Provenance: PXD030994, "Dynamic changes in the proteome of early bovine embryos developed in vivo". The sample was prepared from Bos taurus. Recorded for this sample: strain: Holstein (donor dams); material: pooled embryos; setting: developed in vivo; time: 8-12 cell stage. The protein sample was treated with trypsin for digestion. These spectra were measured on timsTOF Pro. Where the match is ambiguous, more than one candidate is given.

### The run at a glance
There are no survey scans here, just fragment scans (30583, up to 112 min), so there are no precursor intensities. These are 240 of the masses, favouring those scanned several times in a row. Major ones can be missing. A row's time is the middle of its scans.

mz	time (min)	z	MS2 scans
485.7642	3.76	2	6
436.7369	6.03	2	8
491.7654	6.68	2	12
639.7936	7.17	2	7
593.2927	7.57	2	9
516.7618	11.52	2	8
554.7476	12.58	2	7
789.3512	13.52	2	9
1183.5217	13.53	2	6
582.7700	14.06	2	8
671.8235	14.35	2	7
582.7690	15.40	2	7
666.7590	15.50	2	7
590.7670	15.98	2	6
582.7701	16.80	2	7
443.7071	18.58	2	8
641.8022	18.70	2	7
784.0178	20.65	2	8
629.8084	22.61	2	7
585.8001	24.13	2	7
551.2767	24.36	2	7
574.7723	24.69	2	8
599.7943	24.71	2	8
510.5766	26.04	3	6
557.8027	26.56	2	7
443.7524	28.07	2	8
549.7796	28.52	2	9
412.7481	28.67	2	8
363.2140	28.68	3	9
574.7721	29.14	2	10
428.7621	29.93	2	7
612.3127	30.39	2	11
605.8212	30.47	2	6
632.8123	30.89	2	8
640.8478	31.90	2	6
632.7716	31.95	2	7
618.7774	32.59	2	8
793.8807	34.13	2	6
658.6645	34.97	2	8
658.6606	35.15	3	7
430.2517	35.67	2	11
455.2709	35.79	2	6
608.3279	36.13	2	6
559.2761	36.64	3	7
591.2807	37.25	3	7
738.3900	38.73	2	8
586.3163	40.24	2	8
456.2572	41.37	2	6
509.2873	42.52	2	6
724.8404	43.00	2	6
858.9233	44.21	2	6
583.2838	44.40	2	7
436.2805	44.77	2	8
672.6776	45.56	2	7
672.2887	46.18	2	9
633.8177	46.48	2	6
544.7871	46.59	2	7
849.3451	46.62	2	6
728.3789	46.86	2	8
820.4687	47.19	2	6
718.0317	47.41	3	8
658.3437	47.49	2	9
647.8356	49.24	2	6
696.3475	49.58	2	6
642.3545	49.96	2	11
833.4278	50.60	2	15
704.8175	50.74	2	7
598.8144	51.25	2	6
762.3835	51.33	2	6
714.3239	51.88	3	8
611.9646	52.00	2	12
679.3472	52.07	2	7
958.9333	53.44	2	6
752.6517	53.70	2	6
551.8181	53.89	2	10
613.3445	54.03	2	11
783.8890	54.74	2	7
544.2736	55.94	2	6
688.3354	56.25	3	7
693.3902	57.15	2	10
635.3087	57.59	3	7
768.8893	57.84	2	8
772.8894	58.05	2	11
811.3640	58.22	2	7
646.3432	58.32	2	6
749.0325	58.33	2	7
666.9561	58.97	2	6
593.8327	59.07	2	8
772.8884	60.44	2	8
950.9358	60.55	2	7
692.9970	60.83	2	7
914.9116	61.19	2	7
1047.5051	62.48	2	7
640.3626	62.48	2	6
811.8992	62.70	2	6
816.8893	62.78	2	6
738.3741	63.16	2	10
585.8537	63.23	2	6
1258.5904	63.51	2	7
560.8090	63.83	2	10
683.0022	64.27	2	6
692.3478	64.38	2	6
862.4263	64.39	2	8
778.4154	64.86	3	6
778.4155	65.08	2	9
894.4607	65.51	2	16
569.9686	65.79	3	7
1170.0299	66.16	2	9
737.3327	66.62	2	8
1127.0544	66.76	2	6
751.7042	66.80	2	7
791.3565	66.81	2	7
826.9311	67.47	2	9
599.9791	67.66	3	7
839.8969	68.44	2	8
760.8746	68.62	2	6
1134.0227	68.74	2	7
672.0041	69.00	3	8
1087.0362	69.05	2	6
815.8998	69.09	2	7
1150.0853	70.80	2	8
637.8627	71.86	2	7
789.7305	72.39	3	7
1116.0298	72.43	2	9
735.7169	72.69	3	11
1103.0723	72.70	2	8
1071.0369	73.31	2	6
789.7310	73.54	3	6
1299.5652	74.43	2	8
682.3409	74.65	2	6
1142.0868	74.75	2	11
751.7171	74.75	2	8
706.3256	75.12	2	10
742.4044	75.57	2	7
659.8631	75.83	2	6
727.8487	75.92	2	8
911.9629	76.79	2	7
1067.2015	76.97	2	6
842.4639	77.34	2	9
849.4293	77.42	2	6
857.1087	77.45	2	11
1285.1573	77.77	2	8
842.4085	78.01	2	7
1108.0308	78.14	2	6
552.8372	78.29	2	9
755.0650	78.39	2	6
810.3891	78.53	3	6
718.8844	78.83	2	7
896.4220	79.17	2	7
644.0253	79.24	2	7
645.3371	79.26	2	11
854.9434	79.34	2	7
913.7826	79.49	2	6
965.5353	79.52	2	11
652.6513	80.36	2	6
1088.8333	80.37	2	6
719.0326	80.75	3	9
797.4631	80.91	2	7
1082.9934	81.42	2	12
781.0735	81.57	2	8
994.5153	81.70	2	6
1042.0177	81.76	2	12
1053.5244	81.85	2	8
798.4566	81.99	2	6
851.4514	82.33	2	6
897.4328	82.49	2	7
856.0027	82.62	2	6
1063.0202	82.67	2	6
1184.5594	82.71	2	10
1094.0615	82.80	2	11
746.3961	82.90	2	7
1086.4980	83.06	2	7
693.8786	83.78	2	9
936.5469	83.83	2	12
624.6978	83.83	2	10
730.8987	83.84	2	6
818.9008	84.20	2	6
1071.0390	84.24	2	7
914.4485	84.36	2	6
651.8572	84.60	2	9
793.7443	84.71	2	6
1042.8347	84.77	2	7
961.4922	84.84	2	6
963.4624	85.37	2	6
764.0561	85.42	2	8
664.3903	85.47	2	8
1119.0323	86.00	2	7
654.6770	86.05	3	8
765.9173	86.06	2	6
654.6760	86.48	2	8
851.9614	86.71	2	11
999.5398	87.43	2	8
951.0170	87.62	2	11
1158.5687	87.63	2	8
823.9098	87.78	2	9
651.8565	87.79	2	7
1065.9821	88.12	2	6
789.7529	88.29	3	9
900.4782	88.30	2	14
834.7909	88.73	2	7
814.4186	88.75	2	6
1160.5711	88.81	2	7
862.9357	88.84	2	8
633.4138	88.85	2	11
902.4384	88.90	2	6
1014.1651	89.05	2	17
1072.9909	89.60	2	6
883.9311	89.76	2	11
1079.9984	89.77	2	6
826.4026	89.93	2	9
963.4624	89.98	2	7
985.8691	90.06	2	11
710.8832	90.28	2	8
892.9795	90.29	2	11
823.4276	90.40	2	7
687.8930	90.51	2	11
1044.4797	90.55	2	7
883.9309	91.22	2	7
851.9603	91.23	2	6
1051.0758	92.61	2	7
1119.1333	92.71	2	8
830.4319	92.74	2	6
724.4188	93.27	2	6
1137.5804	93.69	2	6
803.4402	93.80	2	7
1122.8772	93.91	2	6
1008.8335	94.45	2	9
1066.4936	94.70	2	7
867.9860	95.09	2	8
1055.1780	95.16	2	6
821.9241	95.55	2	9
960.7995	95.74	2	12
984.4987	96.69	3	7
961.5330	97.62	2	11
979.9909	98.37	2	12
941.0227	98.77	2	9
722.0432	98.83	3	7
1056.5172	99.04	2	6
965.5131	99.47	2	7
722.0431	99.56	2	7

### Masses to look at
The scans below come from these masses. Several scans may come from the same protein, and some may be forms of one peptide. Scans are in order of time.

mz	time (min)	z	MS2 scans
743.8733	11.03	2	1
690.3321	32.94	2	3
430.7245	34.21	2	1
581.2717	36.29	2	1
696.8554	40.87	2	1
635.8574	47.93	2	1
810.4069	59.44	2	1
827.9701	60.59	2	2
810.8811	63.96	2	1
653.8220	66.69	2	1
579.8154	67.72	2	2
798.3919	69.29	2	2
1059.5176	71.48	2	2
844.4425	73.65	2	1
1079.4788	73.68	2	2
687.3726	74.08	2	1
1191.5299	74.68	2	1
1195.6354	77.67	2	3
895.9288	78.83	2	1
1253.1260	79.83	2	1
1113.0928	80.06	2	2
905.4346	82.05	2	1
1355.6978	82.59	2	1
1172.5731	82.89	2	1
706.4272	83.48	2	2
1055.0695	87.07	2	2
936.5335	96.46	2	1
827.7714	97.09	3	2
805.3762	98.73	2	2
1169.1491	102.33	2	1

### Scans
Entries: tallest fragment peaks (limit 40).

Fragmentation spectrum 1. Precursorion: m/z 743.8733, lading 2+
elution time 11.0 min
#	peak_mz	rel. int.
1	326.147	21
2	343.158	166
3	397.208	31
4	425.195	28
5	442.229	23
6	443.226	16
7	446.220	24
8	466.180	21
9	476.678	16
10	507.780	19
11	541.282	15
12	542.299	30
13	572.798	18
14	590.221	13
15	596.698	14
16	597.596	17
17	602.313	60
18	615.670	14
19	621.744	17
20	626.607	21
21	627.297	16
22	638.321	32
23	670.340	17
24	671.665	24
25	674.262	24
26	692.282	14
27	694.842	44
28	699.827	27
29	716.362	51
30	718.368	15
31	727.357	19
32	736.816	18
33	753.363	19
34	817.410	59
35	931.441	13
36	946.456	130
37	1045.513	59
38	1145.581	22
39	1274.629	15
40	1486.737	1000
Peak labels:
343.158: b3
425.195: b4-NH3
442.229: b4
446.220: y4
572.798: y10++
602.313: y5
627.297: b11++
670.340: b6
716.362: y6
753.363: b7-H2O
817.410: y7
946.456: y8
1045.513: y9
1486.737: p
Putative IDs:
  VNEVVETNRPDSK, 99%

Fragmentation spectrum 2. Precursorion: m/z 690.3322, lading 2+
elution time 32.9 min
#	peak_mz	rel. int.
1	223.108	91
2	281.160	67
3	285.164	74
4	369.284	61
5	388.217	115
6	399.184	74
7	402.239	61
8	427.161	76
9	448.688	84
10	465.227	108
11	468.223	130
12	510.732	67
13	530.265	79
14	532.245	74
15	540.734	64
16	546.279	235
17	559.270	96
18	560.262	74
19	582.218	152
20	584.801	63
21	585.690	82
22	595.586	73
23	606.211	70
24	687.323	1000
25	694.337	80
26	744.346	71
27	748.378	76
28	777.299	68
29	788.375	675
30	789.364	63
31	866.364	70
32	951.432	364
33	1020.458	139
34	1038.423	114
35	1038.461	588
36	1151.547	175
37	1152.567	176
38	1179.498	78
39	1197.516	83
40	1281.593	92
Peak labels:
388.217: y4
465.227: int(ISYT)
510.732: y10-H2O++
687.323: y7
788.375: y8
951.432: y9
1020.458: y10-H2O
1038.461: y10
1151.547: y11
Putative IDs:
  VEISYTPSDGSPK, 99%

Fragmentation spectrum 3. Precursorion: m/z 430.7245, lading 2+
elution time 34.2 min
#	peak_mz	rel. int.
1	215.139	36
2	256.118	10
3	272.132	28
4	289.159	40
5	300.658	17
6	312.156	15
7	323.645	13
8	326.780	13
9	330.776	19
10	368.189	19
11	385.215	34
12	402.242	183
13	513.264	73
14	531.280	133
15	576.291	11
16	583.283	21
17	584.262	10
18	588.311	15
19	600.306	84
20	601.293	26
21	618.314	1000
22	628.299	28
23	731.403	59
Peak labels:
215.139: a2
300.658: y5-H2O++
312.156: b3-H2O
531.280: y4
600.306: y5-H2O
601.293: y5-NH3
618.314: y5
731.403: y6
Putative IDs:
  ELSDLQR, 50%
  EISDIQR, 50%

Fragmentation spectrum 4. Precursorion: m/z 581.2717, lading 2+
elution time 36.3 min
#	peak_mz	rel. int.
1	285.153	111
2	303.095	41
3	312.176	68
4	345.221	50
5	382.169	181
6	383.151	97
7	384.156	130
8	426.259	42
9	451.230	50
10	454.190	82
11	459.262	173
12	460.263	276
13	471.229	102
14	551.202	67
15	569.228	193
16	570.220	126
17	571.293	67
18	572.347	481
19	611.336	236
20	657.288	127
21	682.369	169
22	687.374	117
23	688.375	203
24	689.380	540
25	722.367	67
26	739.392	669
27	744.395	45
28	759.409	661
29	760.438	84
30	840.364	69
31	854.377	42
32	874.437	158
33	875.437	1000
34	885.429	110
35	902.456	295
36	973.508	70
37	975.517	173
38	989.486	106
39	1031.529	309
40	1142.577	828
Peak labels:
312.176: y2
551.202: b6
611.336: y4
682.369: y5
722.367: y6-NH3
739.392: y6
885.429: y7-NH3
902.456: y7
989.486: y8
Putative IDs:
  DGSYGAWLHR, 99%

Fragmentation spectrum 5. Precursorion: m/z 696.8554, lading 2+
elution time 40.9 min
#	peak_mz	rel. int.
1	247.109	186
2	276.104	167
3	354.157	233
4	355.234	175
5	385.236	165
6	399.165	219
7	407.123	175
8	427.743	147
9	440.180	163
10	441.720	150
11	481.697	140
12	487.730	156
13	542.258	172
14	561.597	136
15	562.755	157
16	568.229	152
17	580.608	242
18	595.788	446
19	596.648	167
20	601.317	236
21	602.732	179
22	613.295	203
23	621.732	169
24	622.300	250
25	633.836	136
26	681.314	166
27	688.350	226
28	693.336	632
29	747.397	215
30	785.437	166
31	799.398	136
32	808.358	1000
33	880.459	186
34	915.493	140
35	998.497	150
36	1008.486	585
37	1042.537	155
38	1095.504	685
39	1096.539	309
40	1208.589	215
Peak labels:
385.236: b4
595.788: y11-H2O++
688.350: p-NH3++
693.336: y6
808.358: y7
1008.486: y9
1095.504: y10
1208.589: y11
Putative IDs:
  LALSSLDTSEQTK, 90%

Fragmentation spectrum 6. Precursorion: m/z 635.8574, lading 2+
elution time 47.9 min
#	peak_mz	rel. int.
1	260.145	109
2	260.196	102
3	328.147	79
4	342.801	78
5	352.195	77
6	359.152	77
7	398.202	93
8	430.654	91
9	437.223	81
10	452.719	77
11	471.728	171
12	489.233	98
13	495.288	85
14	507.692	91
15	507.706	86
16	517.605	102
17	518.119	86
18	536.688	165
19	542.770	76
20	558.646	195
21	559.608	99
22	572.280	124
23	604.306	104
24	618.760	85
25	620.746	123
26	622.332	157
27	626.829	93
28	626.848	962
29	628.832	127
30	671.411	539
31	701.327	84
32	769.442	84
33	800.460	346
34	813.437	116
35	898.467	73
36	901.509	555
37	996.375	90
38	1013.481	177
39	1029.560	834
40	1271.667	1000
Peak labels:
352.195: b3-H2O
626.848: p-H2O++
671.411: y6
800.460: y7
901.509: y8
1029.560: y9
Putative IDs:
  QIQTEAAQLLR, 90%

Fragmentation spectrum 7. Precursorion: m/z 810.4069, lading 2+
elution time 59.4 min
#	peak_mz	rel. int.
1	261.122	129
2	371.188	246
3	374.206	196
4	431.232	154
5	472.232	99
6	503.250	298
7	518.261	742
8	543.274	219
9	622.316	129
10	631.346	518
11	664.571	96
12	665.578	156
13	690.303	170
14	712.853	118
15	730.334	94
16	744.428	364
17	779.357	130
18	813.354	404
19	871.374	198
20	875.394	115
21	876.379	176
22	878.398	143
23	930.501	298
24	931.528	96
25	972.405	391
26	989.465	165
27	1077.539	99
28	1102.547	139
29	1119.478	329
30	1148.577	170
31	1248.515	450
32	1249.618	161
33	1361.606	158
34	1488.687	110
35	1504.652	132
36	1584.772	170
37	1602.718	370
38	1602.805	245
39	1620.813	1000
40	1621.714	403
Peak labels:
371.188: b3
431.232: y3
472.232: b4
518.261: y4
543.274: b5
631.346: y5
690.303: b6
744.428: y6
876.379: b7
930.501: y7
989.465: b8
1077.539: y8
1102.547: b9
1148.577: y9
1249.618: y10
Putative IDs:
  LQETAM(ox)WLLSQQR, 99%
Another precursor seems to contribute: M(ox)LLEFTDTSYEEK, charge 2, m/z 811.36; its peaks: b2 261.122, b3 374.206, b4 503.250, y8 972.405, y10 1248.515

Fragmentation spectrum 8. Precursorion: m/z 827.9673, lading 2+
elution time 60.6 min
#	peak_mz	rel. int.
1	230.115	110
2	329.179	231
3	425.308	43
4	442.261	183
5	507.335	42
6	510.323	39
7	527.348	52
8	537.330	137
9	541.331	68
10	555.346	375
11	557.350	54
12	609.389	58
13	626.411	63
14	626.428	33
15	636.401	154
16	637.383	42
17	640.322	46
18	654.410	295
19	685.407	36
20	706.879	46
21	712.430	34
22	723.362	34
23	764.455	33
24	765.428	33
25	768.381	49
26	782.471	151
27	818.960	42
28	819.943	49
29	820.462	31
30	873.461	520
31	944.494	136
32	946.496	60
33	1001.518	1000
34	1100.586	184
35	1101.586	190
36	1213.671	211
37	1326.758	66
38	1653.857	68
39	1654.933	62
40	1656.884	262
Peak labels:
230.115: b2
329.179: b3
425.308: int(VLLV)
442.261: b4
527.348: a5
537.330: b5-H2O
555.346: b5
636.401: b6-H2O
637.383: b6-NH3
640.322: int(PTQDVV)
654.410: b6
764.455: b8-H2O
782.471: b8
818.960: p-H2O++
873.461: y8
944.494: y9
1001.518: y10
1100.586: y11
1101.586: y11 13C
1213.671: y12
1326.758: y13
1654.933: p
Putative IDs:
  TQVLLVGAPTQDVVSK, 90%

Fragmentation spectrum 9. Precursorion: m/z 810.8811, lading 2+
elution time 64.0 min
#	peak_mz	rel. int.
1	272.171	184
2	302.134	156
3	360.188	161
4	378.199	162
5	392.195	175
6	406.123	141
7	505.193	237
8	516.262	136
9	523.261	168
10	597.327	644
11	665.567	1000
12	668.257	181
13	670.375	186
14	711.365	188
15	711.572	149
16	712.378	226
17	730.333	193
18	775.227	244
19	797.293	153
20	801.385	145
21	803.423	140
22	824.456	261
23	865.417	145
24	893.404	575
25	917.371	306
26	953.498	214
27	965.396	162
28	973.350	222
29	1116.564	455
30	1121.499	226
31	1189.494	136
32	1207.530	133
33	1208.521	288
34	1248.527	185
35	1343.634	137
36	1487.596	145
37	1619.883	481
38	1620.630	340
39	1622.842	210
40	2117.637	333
Peak labels:
272.171: y2
406.123: b3
505.193: b4
597.327: y5
668.257: b5
711.365: y6
797.293: b6
824.456: y7
953.498: y8
1116.564: y9
1121.499: b9
Putative IDs:
  EEM(ox)VYELNPLDPR, 99%

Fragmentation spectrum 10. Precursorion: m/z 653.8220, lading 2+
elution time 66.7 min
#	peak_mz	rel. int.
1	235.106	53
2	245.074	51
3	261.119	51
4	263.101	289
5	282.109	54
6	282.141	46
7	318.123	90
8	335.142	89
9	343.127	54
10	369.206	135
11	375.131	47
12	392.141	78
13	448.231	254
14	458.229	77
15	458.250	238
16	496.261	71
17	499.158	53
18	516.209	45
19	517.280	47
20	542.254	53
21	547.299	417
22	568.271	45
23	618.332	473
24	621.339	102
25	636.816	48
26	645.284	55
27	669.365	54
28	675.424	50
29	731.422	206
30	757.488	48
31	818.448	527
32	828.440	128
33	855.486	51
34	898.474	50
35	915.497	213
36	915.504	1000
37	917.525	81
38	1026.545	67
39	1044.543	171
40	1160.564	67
Peak labels:
235.106: a2
245.074: int(DE)
263.101: b2
318.123: y2-NH3
335.142: y2
392.141: b3
448.231: y3
458.250: y8++
547.299: y4
618.332: y5
731.422: y6
818.448: y7
898.474: y8-NH3
915.504: y8
1026.545: y9-H2O
1044.543: y9
Putative IDs:
  FDEPSLAVLC(cam)R, 99%

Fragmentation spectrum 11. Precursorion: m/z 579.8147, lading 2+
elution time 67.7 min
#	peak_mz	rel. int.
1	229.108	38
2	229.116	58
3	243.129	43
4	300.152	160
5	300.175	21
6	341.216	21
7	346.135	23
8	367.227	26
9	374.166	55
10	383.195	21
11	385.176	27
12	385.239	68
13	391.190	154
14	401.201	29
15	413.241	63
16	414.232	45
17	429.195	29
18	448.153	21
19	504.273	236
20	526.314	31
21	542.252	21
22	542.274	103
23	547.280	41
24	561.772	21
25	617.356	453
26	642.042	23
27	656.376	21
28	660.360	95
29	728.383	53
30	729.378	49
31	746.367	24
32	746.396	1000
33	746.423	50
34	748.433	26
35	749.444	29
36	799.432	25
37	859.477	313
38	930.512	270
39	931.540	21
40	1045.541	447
Peak labels:
229.116: b2
243.129: int(IE)
300.152: b3
300.175: y5-H2O++
374.166: y3-NH3
385.239: a4
391.190: y3
413.241: b4
429.195: int(DAIE)
504.273: y4
542.274: b5
617.356: y5
728.383: y6-H2O
729.378: y6-NH3
746.396: y6
859.477: y7
930.512: y8
1045.541: y9
Putative IDs:
  IDAIEIITDR, 99%

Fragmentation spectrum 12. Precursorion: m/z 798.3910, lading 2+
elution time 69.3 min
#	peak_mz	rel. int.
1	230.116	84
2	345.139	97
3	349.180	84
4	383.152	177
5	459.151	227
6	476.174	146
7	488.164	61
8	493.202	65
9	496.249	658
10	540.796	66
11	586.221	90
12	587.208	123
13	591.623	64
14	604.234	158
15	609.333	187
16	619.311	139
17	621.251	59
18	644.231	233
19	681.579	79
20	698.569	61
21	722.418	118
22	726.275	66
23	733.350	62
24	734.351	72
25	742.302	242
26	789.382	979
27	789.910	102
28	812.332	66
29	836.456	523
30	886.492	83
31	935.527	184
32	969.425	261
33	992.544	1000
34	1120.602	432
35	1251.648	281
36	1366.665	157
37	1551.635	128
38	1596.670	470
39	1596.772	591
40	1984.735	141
Peak labels:
230.116: b2
345.139: b3
349.180: y3
459.151: b4-NH3
476.174: b4
496.249: y4
586.221: b5-H2O
587.208: b5-NH3
604.234: b5
609.333: y5
644.231: b6-NH3
722.418: y6
734.351: y13++
742.302: b7-H2O
789.382: p-H2O++
836.456: y7
935.527: y8
969.425: b9-H2O
992.544: y9
1120.602: y10
1251.648: y11
1366.665: y12
Putative IDs:
  QTDMQGVNLLFSSR, 99%

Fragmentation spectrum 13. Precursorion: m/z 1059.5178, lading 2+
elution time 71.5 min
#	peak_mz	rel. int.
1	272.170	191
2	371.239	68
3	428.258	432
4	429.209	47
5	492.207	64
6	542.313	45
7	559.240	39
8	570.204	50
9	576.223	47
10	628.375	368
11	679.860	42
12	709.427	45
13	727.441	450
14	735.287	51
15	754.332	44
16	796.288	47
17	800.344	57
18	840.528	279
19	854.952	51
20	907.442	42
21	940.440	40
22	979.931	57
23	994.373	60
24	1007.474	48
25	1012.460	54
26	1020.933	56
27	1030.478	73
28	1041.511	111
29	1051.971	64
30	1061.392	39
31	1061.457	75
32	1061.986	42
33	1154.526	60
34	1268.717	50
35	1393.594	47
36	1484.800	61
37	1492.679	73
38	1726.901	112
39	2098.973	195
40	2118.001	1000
Peak labels:
272.170: y2
371.239: y3
428.258: y4
628.375: y6
709.427: y7-H2O
727.441: y7
735.287: b6
840.528: y8
854.952: y17-H2O++
994.373: b9
1268.717: y13
1484.800: y15
1726.901: y17
Putative IDs:
  DFEQNTDGSGQVIVSIGVPR, 99%

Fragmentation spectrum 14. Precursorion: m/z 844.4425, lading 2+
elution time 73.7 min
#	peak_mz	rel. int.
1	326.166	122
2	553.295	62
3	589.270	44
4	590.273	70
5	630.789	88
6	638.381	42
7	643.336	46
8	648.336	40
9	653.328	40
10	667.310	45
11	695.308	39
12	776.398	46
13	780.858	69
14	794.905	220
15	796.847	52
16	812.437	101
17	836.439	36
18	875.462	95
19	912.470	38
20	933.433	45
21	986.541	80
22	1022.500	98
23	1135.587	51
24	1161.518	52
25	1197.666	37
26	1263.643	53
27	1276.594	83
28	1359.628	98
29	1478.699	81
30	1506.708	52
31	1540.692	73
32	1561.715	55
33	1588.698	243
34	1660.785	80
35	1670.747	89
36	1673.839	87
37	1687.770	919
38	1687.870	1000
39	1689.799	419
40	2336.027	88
Peak labels:
326.166: b3
553.295: b5
648.336: y5
776.398: y6
794.905: y13++
812.437: p-CH4SO++
875.462: y7
912.470: b8
1022.500: y8
1135.587: y9
1263.643: y10
1687.870: p
Putative IDs:
  VPEVQLM(ox)VQSSWLR, 99%

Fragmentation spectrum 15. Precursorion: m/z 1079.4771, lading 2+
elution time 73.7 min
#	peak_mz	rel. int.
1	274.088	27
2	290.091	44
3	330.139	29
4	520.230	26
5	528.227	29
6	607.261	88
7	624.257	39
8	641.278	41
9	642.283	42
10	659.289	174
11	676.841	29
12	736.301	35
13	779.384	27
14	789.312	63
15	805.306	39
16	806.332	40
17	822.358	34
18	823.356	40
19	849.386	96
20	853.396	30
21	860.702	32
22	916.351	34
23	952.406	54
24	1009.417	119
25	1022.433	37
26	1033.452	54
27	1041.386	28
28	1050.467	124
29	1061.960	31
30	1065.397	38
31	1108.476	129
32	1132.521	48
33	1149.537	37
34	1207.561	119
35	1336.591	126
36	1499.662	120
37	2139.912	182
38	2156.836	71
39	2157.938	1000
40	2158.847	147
Peak labels:
330.139: b3
520.230: y4
607.261: y5
641.278: b6-H2O
659.289: b6
736.301: y6
822.358: b7
849.386: y7
1009.417: y8
1022.433: y17++
1033.452: b9-NH3
1050.467: b9
1108.476: y9
1132.521: b10-NH3
1149.537: b10
1207.561: y10
1336.591: y11
1499.662: y12
2157.938: p
Putative IDs:
  NNTDTLYEVVC(cam)LESESER, 99%

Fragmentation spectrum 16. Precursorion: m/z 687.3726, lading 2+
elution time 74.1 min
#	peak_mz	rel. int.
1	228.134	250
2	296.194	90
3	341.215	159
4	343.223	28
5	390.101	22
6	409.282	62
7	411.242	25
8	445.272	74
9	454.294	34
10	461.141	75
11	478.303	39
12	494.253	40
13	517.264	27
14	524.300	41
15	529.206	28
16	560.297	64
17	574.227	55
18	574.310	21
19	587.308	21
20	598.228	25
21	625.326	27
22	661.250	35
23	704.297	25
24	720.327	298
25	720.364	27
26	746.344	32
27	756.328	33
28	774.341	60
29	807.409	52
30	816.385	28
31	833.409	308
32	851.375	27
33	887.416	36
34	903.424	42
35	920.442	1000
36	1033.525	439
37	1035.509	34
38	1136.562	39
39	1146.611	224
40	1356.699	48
Peak labels:
228.134: b2
341.215: b3
390.101: int(C(cam)DN)
445.272: y4
454.294: b4
461.141: int(C(cam)DNA)
517.264: y9++
524.300: b5-NH3
560.297: y5
720.327: y6
816.385: y7-NH3
833.409: y7
920.442: y8
1033.525: y9
1146.611: y10
Putative IDs:
  LNLLSLC(cam)DNALK, 99%

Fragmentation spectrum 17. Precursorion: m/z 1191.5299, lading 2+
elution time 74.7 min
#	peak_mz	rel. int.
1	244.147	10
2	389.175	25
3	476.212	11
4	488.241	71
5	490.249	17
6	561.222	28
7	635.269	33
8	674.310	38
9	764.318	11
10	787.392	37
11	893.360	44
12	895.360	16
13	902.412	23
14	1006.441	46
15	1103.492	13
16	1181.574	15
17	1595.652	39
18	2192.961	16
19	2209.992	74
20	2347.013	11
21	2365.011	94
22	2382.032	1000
Peak labels:
488.241: y4
561.222: b5
674.310: b6
764.318: y6
787.392: b7
893.360: y7
902.412: b8
1006.441: y8
1103.492: b10
1595.652: y13
2192.961: y18-NH3
2209.992: y18
2382.032: p
Putative IDs:
  GDPQYLLDSNSWIEEM(ox)PSER, 99%

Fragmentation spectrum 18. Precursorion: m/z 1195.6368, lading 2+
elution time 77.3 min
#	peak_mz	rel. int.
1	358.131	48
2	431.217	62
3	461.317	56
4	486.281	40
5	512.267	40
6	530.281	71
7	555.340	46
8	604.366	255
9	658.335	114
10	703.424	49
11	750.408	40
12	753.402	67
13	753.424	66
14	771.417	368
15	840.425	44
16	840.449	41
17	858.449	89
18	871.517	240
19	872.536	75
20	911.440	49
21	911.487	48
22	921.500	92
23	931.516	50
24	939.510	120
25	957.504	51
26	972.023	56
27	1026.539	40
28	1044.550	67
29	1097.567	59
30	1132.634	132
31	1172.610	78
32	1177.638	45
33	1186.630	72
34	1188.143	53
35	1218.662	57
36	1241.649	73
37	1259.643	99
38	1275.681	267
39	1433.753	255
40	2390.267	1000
Peak labels:
512.267: b5-H2O
530.281: b5
604.366: y6
658.335: b6
703.424: y7
753.402: b7-H2O
771.417: b7
840.449: b8-H2O
858.449: b8
871.517: y9
939.510: b9-H2O
972.023: y20-NH3++
1026.539: b10-H2O
1044.550: b10
1097.567: b11-H2O
1172.610: b12
1186.630: p-H2O++
1218.662: y12
1259.643: b13
1275.681: y13
1433.753: y15
2390.267: p
Putative IDs:
  TISEVQLSVSAGSPYPAVGSLTVK, 99%

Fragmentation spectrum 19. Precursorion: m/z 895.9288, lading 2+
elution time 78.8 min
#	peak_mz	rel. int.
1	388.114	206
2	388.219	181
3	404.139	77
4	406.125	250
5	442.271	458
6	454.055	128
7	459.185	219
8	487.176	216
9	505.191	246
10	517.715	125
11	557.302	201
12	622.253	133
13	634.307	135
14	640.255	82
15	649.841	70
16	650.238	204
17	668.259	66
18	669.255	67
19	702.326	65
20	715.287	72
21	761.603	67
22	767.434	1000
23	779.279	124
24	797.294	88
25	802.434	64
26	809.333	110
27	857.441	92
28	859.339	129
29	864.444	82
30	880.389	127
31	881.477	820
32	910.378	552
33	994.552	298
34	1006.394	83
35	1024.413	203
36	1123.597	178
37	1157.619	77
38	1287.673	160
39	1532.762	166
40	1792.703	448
Peak labels:
388.114: b3-H2O
406.125: b3
442.271: y4
487.176: b4-H2O
505.191: b4
557.302: y5
640.255: a5
650.238: b5-H2O
668.259: b5
767.434: y7
779.279: b6-H2O
797.294: b6
864.444: y8-NH3
881.477: y8
910.378: b7
994.552: y9
1006.394: b8-H2O
1024.413: b8
1123.597: y10
1532.762: y13
Putative IDs:
  EEM(ox)VYELNPLDPLGR, 99%

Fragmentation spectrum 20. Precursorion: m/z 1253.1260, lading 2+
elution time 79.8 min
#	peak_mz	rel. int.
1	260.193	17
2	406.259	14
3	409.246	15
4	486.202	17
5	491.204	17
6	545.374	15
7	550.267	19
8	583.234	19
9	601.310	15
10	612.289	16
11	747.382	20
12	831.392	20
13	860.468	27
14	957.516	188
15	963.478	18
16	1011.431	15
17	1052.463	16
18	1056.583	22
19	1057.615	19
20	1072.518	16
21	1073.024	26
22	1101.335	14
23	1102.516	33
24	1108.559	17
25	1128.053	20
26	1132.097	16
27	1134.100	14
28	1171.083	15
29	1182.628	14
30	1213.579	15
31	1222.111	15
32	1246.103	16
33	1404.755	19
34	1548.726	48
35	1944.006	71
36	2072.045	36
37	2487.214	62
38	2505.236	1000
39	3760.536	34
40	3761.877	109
Peak labels:
260.193: y2
601.310: y6-NH3
747.382: y7
860.468: y8
957.516: y9
963.478: y19-NH3++
1056.583: y10
1102.516: b12
1548.726: b16
2072.045: y20
2505.236: p
Putative IDs:
  GYAAAEPTANGVSM(ox)LVPIEDVGSLK, 90%

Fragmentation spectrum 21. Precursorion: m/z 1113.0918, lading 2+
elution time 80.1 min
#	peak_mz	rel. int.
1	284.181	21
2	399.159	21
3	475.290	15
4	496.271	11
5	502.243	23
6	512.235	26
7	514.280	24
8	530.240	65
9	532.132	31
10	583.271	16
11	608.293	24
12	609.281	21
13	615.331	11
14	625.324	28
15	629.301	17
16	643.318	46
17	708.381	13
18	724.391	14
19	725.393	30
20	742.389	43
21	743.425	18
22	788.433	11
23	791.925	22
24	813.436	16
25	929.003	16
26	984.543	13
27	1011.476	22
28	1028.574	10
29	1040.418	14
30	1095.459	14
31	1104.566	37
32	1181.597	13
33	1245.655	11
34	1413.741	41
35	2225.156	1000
Peak labels:
502.243: a5
512.235: b5-H2O
530.240: b5
615.331: a6
643.318: b6
742.389: b7
788.433: y7
791.925: y15++
813.436: b8
1104.566: p-NH3++
1181.597: b12-H2O
2225.156: p
Putative IDs:
  EELSALVAPAFAHTSQVLVDK, 60%

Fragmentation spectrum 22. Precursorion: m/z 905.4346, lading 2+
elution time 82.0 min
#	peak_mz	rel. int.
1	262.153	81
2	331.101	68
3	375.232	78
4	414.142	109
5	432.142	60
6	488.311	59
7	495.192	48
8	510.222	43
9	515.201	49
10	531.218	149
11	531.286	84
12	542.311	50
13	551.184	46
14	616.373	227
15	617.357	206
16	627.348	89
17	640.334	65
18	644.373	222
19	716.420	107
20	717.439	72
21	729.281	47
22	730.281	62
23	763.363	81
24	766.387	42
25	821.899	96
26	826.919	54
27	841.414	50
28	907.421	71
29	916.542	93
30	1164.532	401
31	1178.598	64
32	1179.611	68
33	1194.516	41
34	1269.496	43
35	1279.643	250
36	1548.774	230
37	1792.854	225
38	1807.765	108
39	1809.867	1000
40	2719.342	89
Peak labels:
262.153: y2
375.232: y3
414.142: b4-H2O
488.311: y4
531.218: b5
617.357: y5
640.334: y11++
716.420: y6
729.281: b7-H2O
766.387: y14-H2O++
916.542: y8
1178.598: y10
1179.611: y10 13C
1279.643: y11
1809.867: p
Putative IDs:
  EMNGVTDM(ox)SLVELLSR, 99%

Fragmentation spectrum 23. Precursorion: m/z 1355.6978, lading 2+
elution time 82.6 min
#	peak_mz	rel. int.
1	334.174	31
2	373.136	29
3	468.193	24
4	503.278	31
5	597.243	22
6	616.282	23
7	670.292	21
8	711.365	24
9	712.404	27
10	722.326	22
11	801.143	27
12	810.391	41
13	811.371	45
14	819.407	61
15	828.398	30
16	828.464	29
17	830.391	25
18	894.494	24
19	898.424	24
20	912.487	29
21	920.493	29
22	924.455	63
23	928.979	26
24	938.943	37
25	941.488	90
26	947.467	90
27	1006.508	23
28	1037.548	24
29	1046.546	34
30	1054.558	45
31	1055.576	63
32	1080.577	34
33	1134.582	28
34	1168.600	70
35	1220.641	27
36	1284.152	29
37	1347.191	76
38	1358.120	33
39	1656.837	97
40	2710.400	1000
Peak labels:
373.136: b3
503.278: y5
597.243: b5-NH3
810.391: b7-H2O
811.371: b7-NH3
819.407: y8
828.398: b7
924.455: b8-NH3
941.488: b8
947.467: y9
1037.548: b9-NH3
1046.546: y10
1054.558: b9
1168.600: b10
1347.191: p-NH3++
1656.837: y16
2710.400: p
Putative IDs:
  EENIQTLLINPNIATVQTSQGLADK, 90%

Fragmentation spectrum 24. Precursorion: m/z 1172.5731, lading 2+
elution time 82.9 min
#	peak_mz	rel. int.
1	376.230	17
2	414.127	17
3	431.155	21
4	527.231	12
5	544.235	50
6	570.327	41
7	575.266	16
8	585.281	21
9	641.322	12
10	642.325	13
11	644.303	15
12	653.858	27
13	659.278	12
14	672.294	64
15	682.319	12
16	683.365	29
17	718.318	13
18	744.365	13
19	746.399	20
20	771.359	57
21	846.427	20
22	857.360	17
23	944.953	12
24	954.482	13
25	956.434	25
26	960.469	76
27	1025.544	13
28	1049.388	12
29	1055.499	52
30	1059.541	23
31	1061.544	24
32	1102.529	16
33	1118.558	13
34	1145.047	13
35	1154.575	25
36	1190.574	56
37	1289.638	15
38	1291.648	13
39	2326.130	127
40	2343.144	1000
Peak labels:
431.155: b3
544.235: b4
672.294: b5
683.365: y6
771.359: b6
846.427: y7
956.434: b8
960.469: y8
1055.499: b9
1059.541: y9
1154.575: b10
1190.574: y10
1289.638: y11
Putative IDs:
  WEDLQVGQVVMVNYNPDLPK, 99%

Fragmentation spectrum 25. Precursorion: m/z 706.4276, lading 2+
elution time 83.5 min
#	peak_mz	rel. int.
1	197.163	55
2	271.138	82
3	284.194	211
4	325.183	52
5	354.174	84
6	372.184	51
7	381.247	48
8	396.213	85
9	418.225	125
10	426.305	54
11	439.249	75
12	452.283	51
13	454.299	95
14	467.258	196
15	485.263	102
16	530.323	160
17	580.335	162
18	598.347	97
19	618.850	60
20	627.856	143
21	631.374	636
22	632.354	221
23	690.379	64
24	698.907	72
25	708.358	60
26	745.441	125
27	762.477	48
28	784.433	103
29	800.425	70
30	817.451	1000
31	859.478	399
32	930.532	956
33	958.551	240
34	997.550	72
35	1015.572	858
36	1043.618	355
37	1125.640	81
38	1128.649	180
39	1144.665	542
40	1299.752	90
Peak labels:
271.138: int(GVN)
284.194: b3
418.225: y4
426.305: a5
454.299: b5
632.354: y6
745.441: y7
762.477: b8-H2O
859.478: y8
958.551: y9
997.550: y10-H2O
1015.572: y10
1128.649: y11
Putative IDs:
  LGLIGVNLTLDGVK, 99%

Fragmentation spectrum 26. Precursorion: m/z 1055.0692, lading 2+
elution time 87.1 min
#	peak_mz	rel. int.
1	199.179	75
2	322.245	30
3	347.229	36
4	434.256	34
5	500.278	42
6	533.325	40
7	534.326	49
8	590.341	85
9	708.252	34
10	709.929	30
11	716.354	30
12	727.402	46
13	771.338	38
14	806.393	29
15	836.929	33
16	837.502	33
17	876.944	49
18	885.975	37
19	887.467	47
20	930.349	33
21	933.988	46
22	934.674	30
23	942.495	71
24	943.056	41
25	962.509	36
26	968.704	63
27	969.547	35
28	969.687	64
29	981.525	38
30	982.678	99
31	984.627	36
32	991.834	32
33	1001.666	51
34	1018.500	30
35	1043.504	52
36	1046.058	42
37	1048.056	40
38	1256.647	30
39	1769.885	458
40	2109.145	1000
Peak labels:
199.179: a2
322.245: b3-H2O
347.229: y3
434.256: y4
533.325: y5
534.326: b5-H2O
590.341: y6
727.402: y7
836.929: y15++
876.944: y16-NH3++
1046.058: p-H2O++
1256.647: y11
1769.885: y16
2109.145: p
Putative IDs:
  LLLPDSLTTWEIHGVSLSK, 99%

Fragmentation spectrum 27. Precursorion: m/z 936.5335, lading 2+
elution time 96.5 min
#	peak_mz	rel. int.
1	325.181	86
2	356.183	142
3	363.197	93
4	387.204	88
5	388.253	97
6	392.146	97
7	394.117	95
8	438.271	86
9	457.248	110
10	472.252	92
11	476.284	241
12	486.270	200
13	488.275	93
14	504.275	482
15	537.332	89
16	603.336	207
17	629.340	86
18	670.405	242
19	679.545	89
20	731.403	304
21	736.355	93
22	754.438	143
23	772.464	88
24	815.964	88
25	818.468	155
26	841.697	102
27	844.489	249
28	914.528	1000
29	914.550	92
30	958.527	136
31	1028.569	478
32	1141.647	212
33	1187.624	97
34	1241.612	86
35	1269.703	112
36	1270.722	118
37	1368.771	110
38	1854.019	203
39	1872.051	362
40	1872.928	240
Peak labels:
325.181: int(LNP)
387.204: b4-H2O
472.252: int(LNPF)
476.284: a5
486.270: b5-H2O
504.275: b5
603.336: b6
670.405: y6
731.403: b7
844.489: b8
914.528: y8
958.527: b9
1028.569: y9
1141.647: y10
1269.703: y11
1368.771: y12
1872.051: p
Putative IDs:
  GFLSVVQLNPFPAELIK, 90%

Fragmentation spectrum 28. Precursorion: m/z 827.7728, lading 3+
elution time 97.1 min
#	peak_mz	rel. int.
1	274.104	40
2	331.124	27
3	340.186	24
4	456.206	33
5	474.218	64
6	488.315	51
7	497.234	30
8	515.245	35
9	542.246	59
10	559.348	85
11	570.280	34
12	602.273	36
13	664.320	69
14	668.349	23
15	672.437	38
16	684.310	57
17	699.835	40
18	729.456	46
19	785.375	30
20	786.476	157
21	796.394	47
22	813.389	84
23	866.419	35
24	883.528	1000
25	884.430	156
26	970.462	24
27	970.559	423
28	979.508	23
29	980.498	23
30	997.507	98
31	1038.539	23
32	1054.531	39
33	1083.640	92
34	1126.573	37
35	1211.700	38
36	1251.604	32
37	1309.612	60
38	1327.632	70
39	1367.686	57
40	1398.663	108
Peak labels:
331.124: int(GSEG)
340.186: int(PLE)
456.206: b5-H2O
474.218: b5
488.315: y4
559.348: y5
672.437: y6
729.456: y7
786.476: y8
813.389: b8
866.419: b9-H2O
883.528: y9
884.430: b9
970.559: y10
979.508: b10-H2O
997.507: b10
1054.531: b11
1083.640: y11
1211.700: y13
1309.612: b14-H2O
1327.632: b14
1398.663: b15
Putative IDs:
  VTASDPLEALGSEGALSPGGLASLLR, 99%

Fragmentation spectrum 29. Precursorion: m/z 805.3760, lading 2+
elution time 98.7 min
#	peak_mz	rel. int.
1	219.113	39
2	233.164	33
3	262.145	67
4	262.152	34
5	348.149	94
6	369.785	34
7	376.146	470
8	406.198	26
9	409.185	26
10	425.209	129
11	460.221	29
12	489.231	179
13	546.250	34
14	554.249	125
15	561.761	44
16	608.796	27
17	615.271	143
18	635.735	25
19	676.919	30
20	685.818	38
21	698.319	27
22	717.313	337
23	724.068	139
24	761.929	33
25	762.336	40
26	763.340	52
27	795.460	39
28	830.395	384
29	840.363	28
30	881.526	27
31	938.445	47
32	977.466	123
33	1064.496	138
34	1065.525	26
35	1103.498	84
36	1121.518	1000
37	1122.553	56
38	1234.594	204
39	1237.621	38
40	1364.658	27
Peak labels:
348.149: a3
376.146: b3
489.231: b4
546.250: b5
608.796: y10-H2O++
1064.496: y8
1103.498: y9-H2O
1121.518: y9
1234.594: y10
Putative IDs:
  (pyro)-QYTLGEFAREQER, 90%

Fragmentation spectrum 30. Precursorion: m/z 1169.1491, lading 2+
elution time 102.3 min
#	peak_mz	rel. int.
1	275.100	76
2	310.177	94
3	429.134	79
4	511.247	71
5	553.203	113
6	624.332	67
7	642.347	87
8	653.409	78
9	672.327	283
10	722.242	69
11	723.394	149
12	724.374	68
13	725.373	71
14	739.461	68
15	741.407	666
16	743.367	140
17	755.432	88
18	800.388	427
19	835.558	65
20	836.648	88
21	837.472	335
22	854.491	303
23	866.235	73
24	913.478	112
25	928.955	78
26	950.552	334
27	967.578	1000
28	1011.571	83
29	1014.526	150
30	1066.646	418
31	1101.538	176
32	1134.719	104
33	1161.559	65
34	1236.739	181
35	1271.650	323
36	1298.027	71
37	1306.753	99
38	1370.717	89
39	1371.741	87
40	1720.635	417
Peak labels:
310.177: y2
511.247: b5-H2O
624.332: b6-H2O
642.347: b6
672.327: y6
723.394: b7-H2O
724.374: b7-NH3
741.407: b7
743.367: y7
800.388: y8
837.472: b8-NH3
854.491: b8
913.478: y9
950.552: b9-NH3
967.578: b9
1014.526: y10
1066.646: b10
1101.538: y11
1236.739: b12
1271.650: y13
1306.753: b13-NH3
1370.717: y14
Putative IDs:
  IDNSVLVLIVGLSTIGAGAYAYK, 99%

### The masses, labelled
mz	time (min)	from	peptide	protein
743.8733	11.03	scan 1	VNEVVETNRPDSK	PSMD6
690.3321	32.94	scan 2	VEISYTPSDGSPK	IDH1
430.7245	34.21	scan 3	ELSDLQR (I or L uncertain)	UBE2D1
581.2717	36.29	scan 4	DGSYGAWLHR	C4
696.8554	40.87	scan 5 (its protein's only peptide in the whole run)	LALSSLDTSEQTK	KNTC1 (rests on one peptide)
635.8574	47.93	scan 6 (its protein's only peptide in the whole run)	QIQTEAAQLLR	RMDN1 (rests on one peptide)
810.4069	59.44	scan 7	LQETAM(ox)WLLSQQR	a variant or close relative of C4
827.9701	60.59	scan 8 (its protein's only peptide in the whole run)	TQVLLVGAPTQDVVSK	GPLD1 (rests on one peptide)
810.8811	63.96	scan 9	EEM(ox)VYELNPLDPR	a variant or close relative of C4
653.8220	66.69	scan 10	FDEPSLAVLC(cam)R	NLRP9
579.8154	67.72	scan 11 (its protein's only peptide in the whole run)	IDAIEIITDR	RRM domain-containing protein (A0A3Q1M3F3) (rests on one peptide)
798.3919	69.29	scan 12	QTDMQGVNLLFSSR	C4
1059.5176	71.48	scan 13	DFEQNTDGSGQVIVSIGVPR	C4
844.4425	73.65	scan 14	VPEVQLM(ox)VQSSWLR	C4
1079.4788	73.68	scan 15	NNTDTLYEVVC(cam)LESESER	RABGAP1
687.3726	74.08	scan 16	LNLLSLC(cam)DNALK	a variant or close relative of NLRP9
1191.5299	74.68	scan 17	GDPQYLLDSNSWIEEM(ox)PSER	C4
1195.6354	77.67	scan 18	TISEVQLSVSAGSPYPAVGSLTVK	C4
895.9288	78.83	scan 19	EEM(ox)VYELNPLDPLGR	C4
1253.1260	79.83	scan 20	GYAAAEPTANGVSM(ox)LVPIEDVGSLK	SLC1A5
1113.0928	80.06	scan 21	EELSALVAPAFAHTSQVLVDK (uncertain)	CAD, if the peptide is right
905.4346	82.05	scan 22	EMNGVTDM(ox)SLVELLSR	NLRP9
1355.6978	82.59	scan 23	EENIQTLLINPNIATVQTSQGLADK	CAD
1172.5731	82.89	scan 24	WEDLQVGQVVMVNYNPDLPK	UHRF1
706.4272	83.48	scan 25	LGLIGVNLTLDGVK	ACLY
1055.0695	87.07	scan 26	LLLPDSLTTWEIHGVSLSK	a variant or close relative of C4
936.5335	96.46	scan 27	GFLSVVQLNPFPAELIK	PROM2
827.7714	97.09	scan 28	VTASDPLEALGSEGALSPGGLASLLR	C4
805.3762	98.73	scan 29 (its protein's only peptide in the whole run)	(pyro)-QYTLGEFAREQER	CSRNP3 (rests on one peptide)
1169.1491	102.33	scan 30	IDNSVLVLIVGLSTIGAGAYAYK	AIFM1

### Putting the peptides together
- Scans 4, 7, 9, 12, 13, 14, 17, 18, 19, 26 and 28: 11 peptides of Complement C4 (C4, P01030) or of its close relatives.
- Scans 10, 16 and 22: 3 peptides of NACHT, LRR and PYD domains-containing protein 9 (NLRP9, Q288C4) or of its close relatives.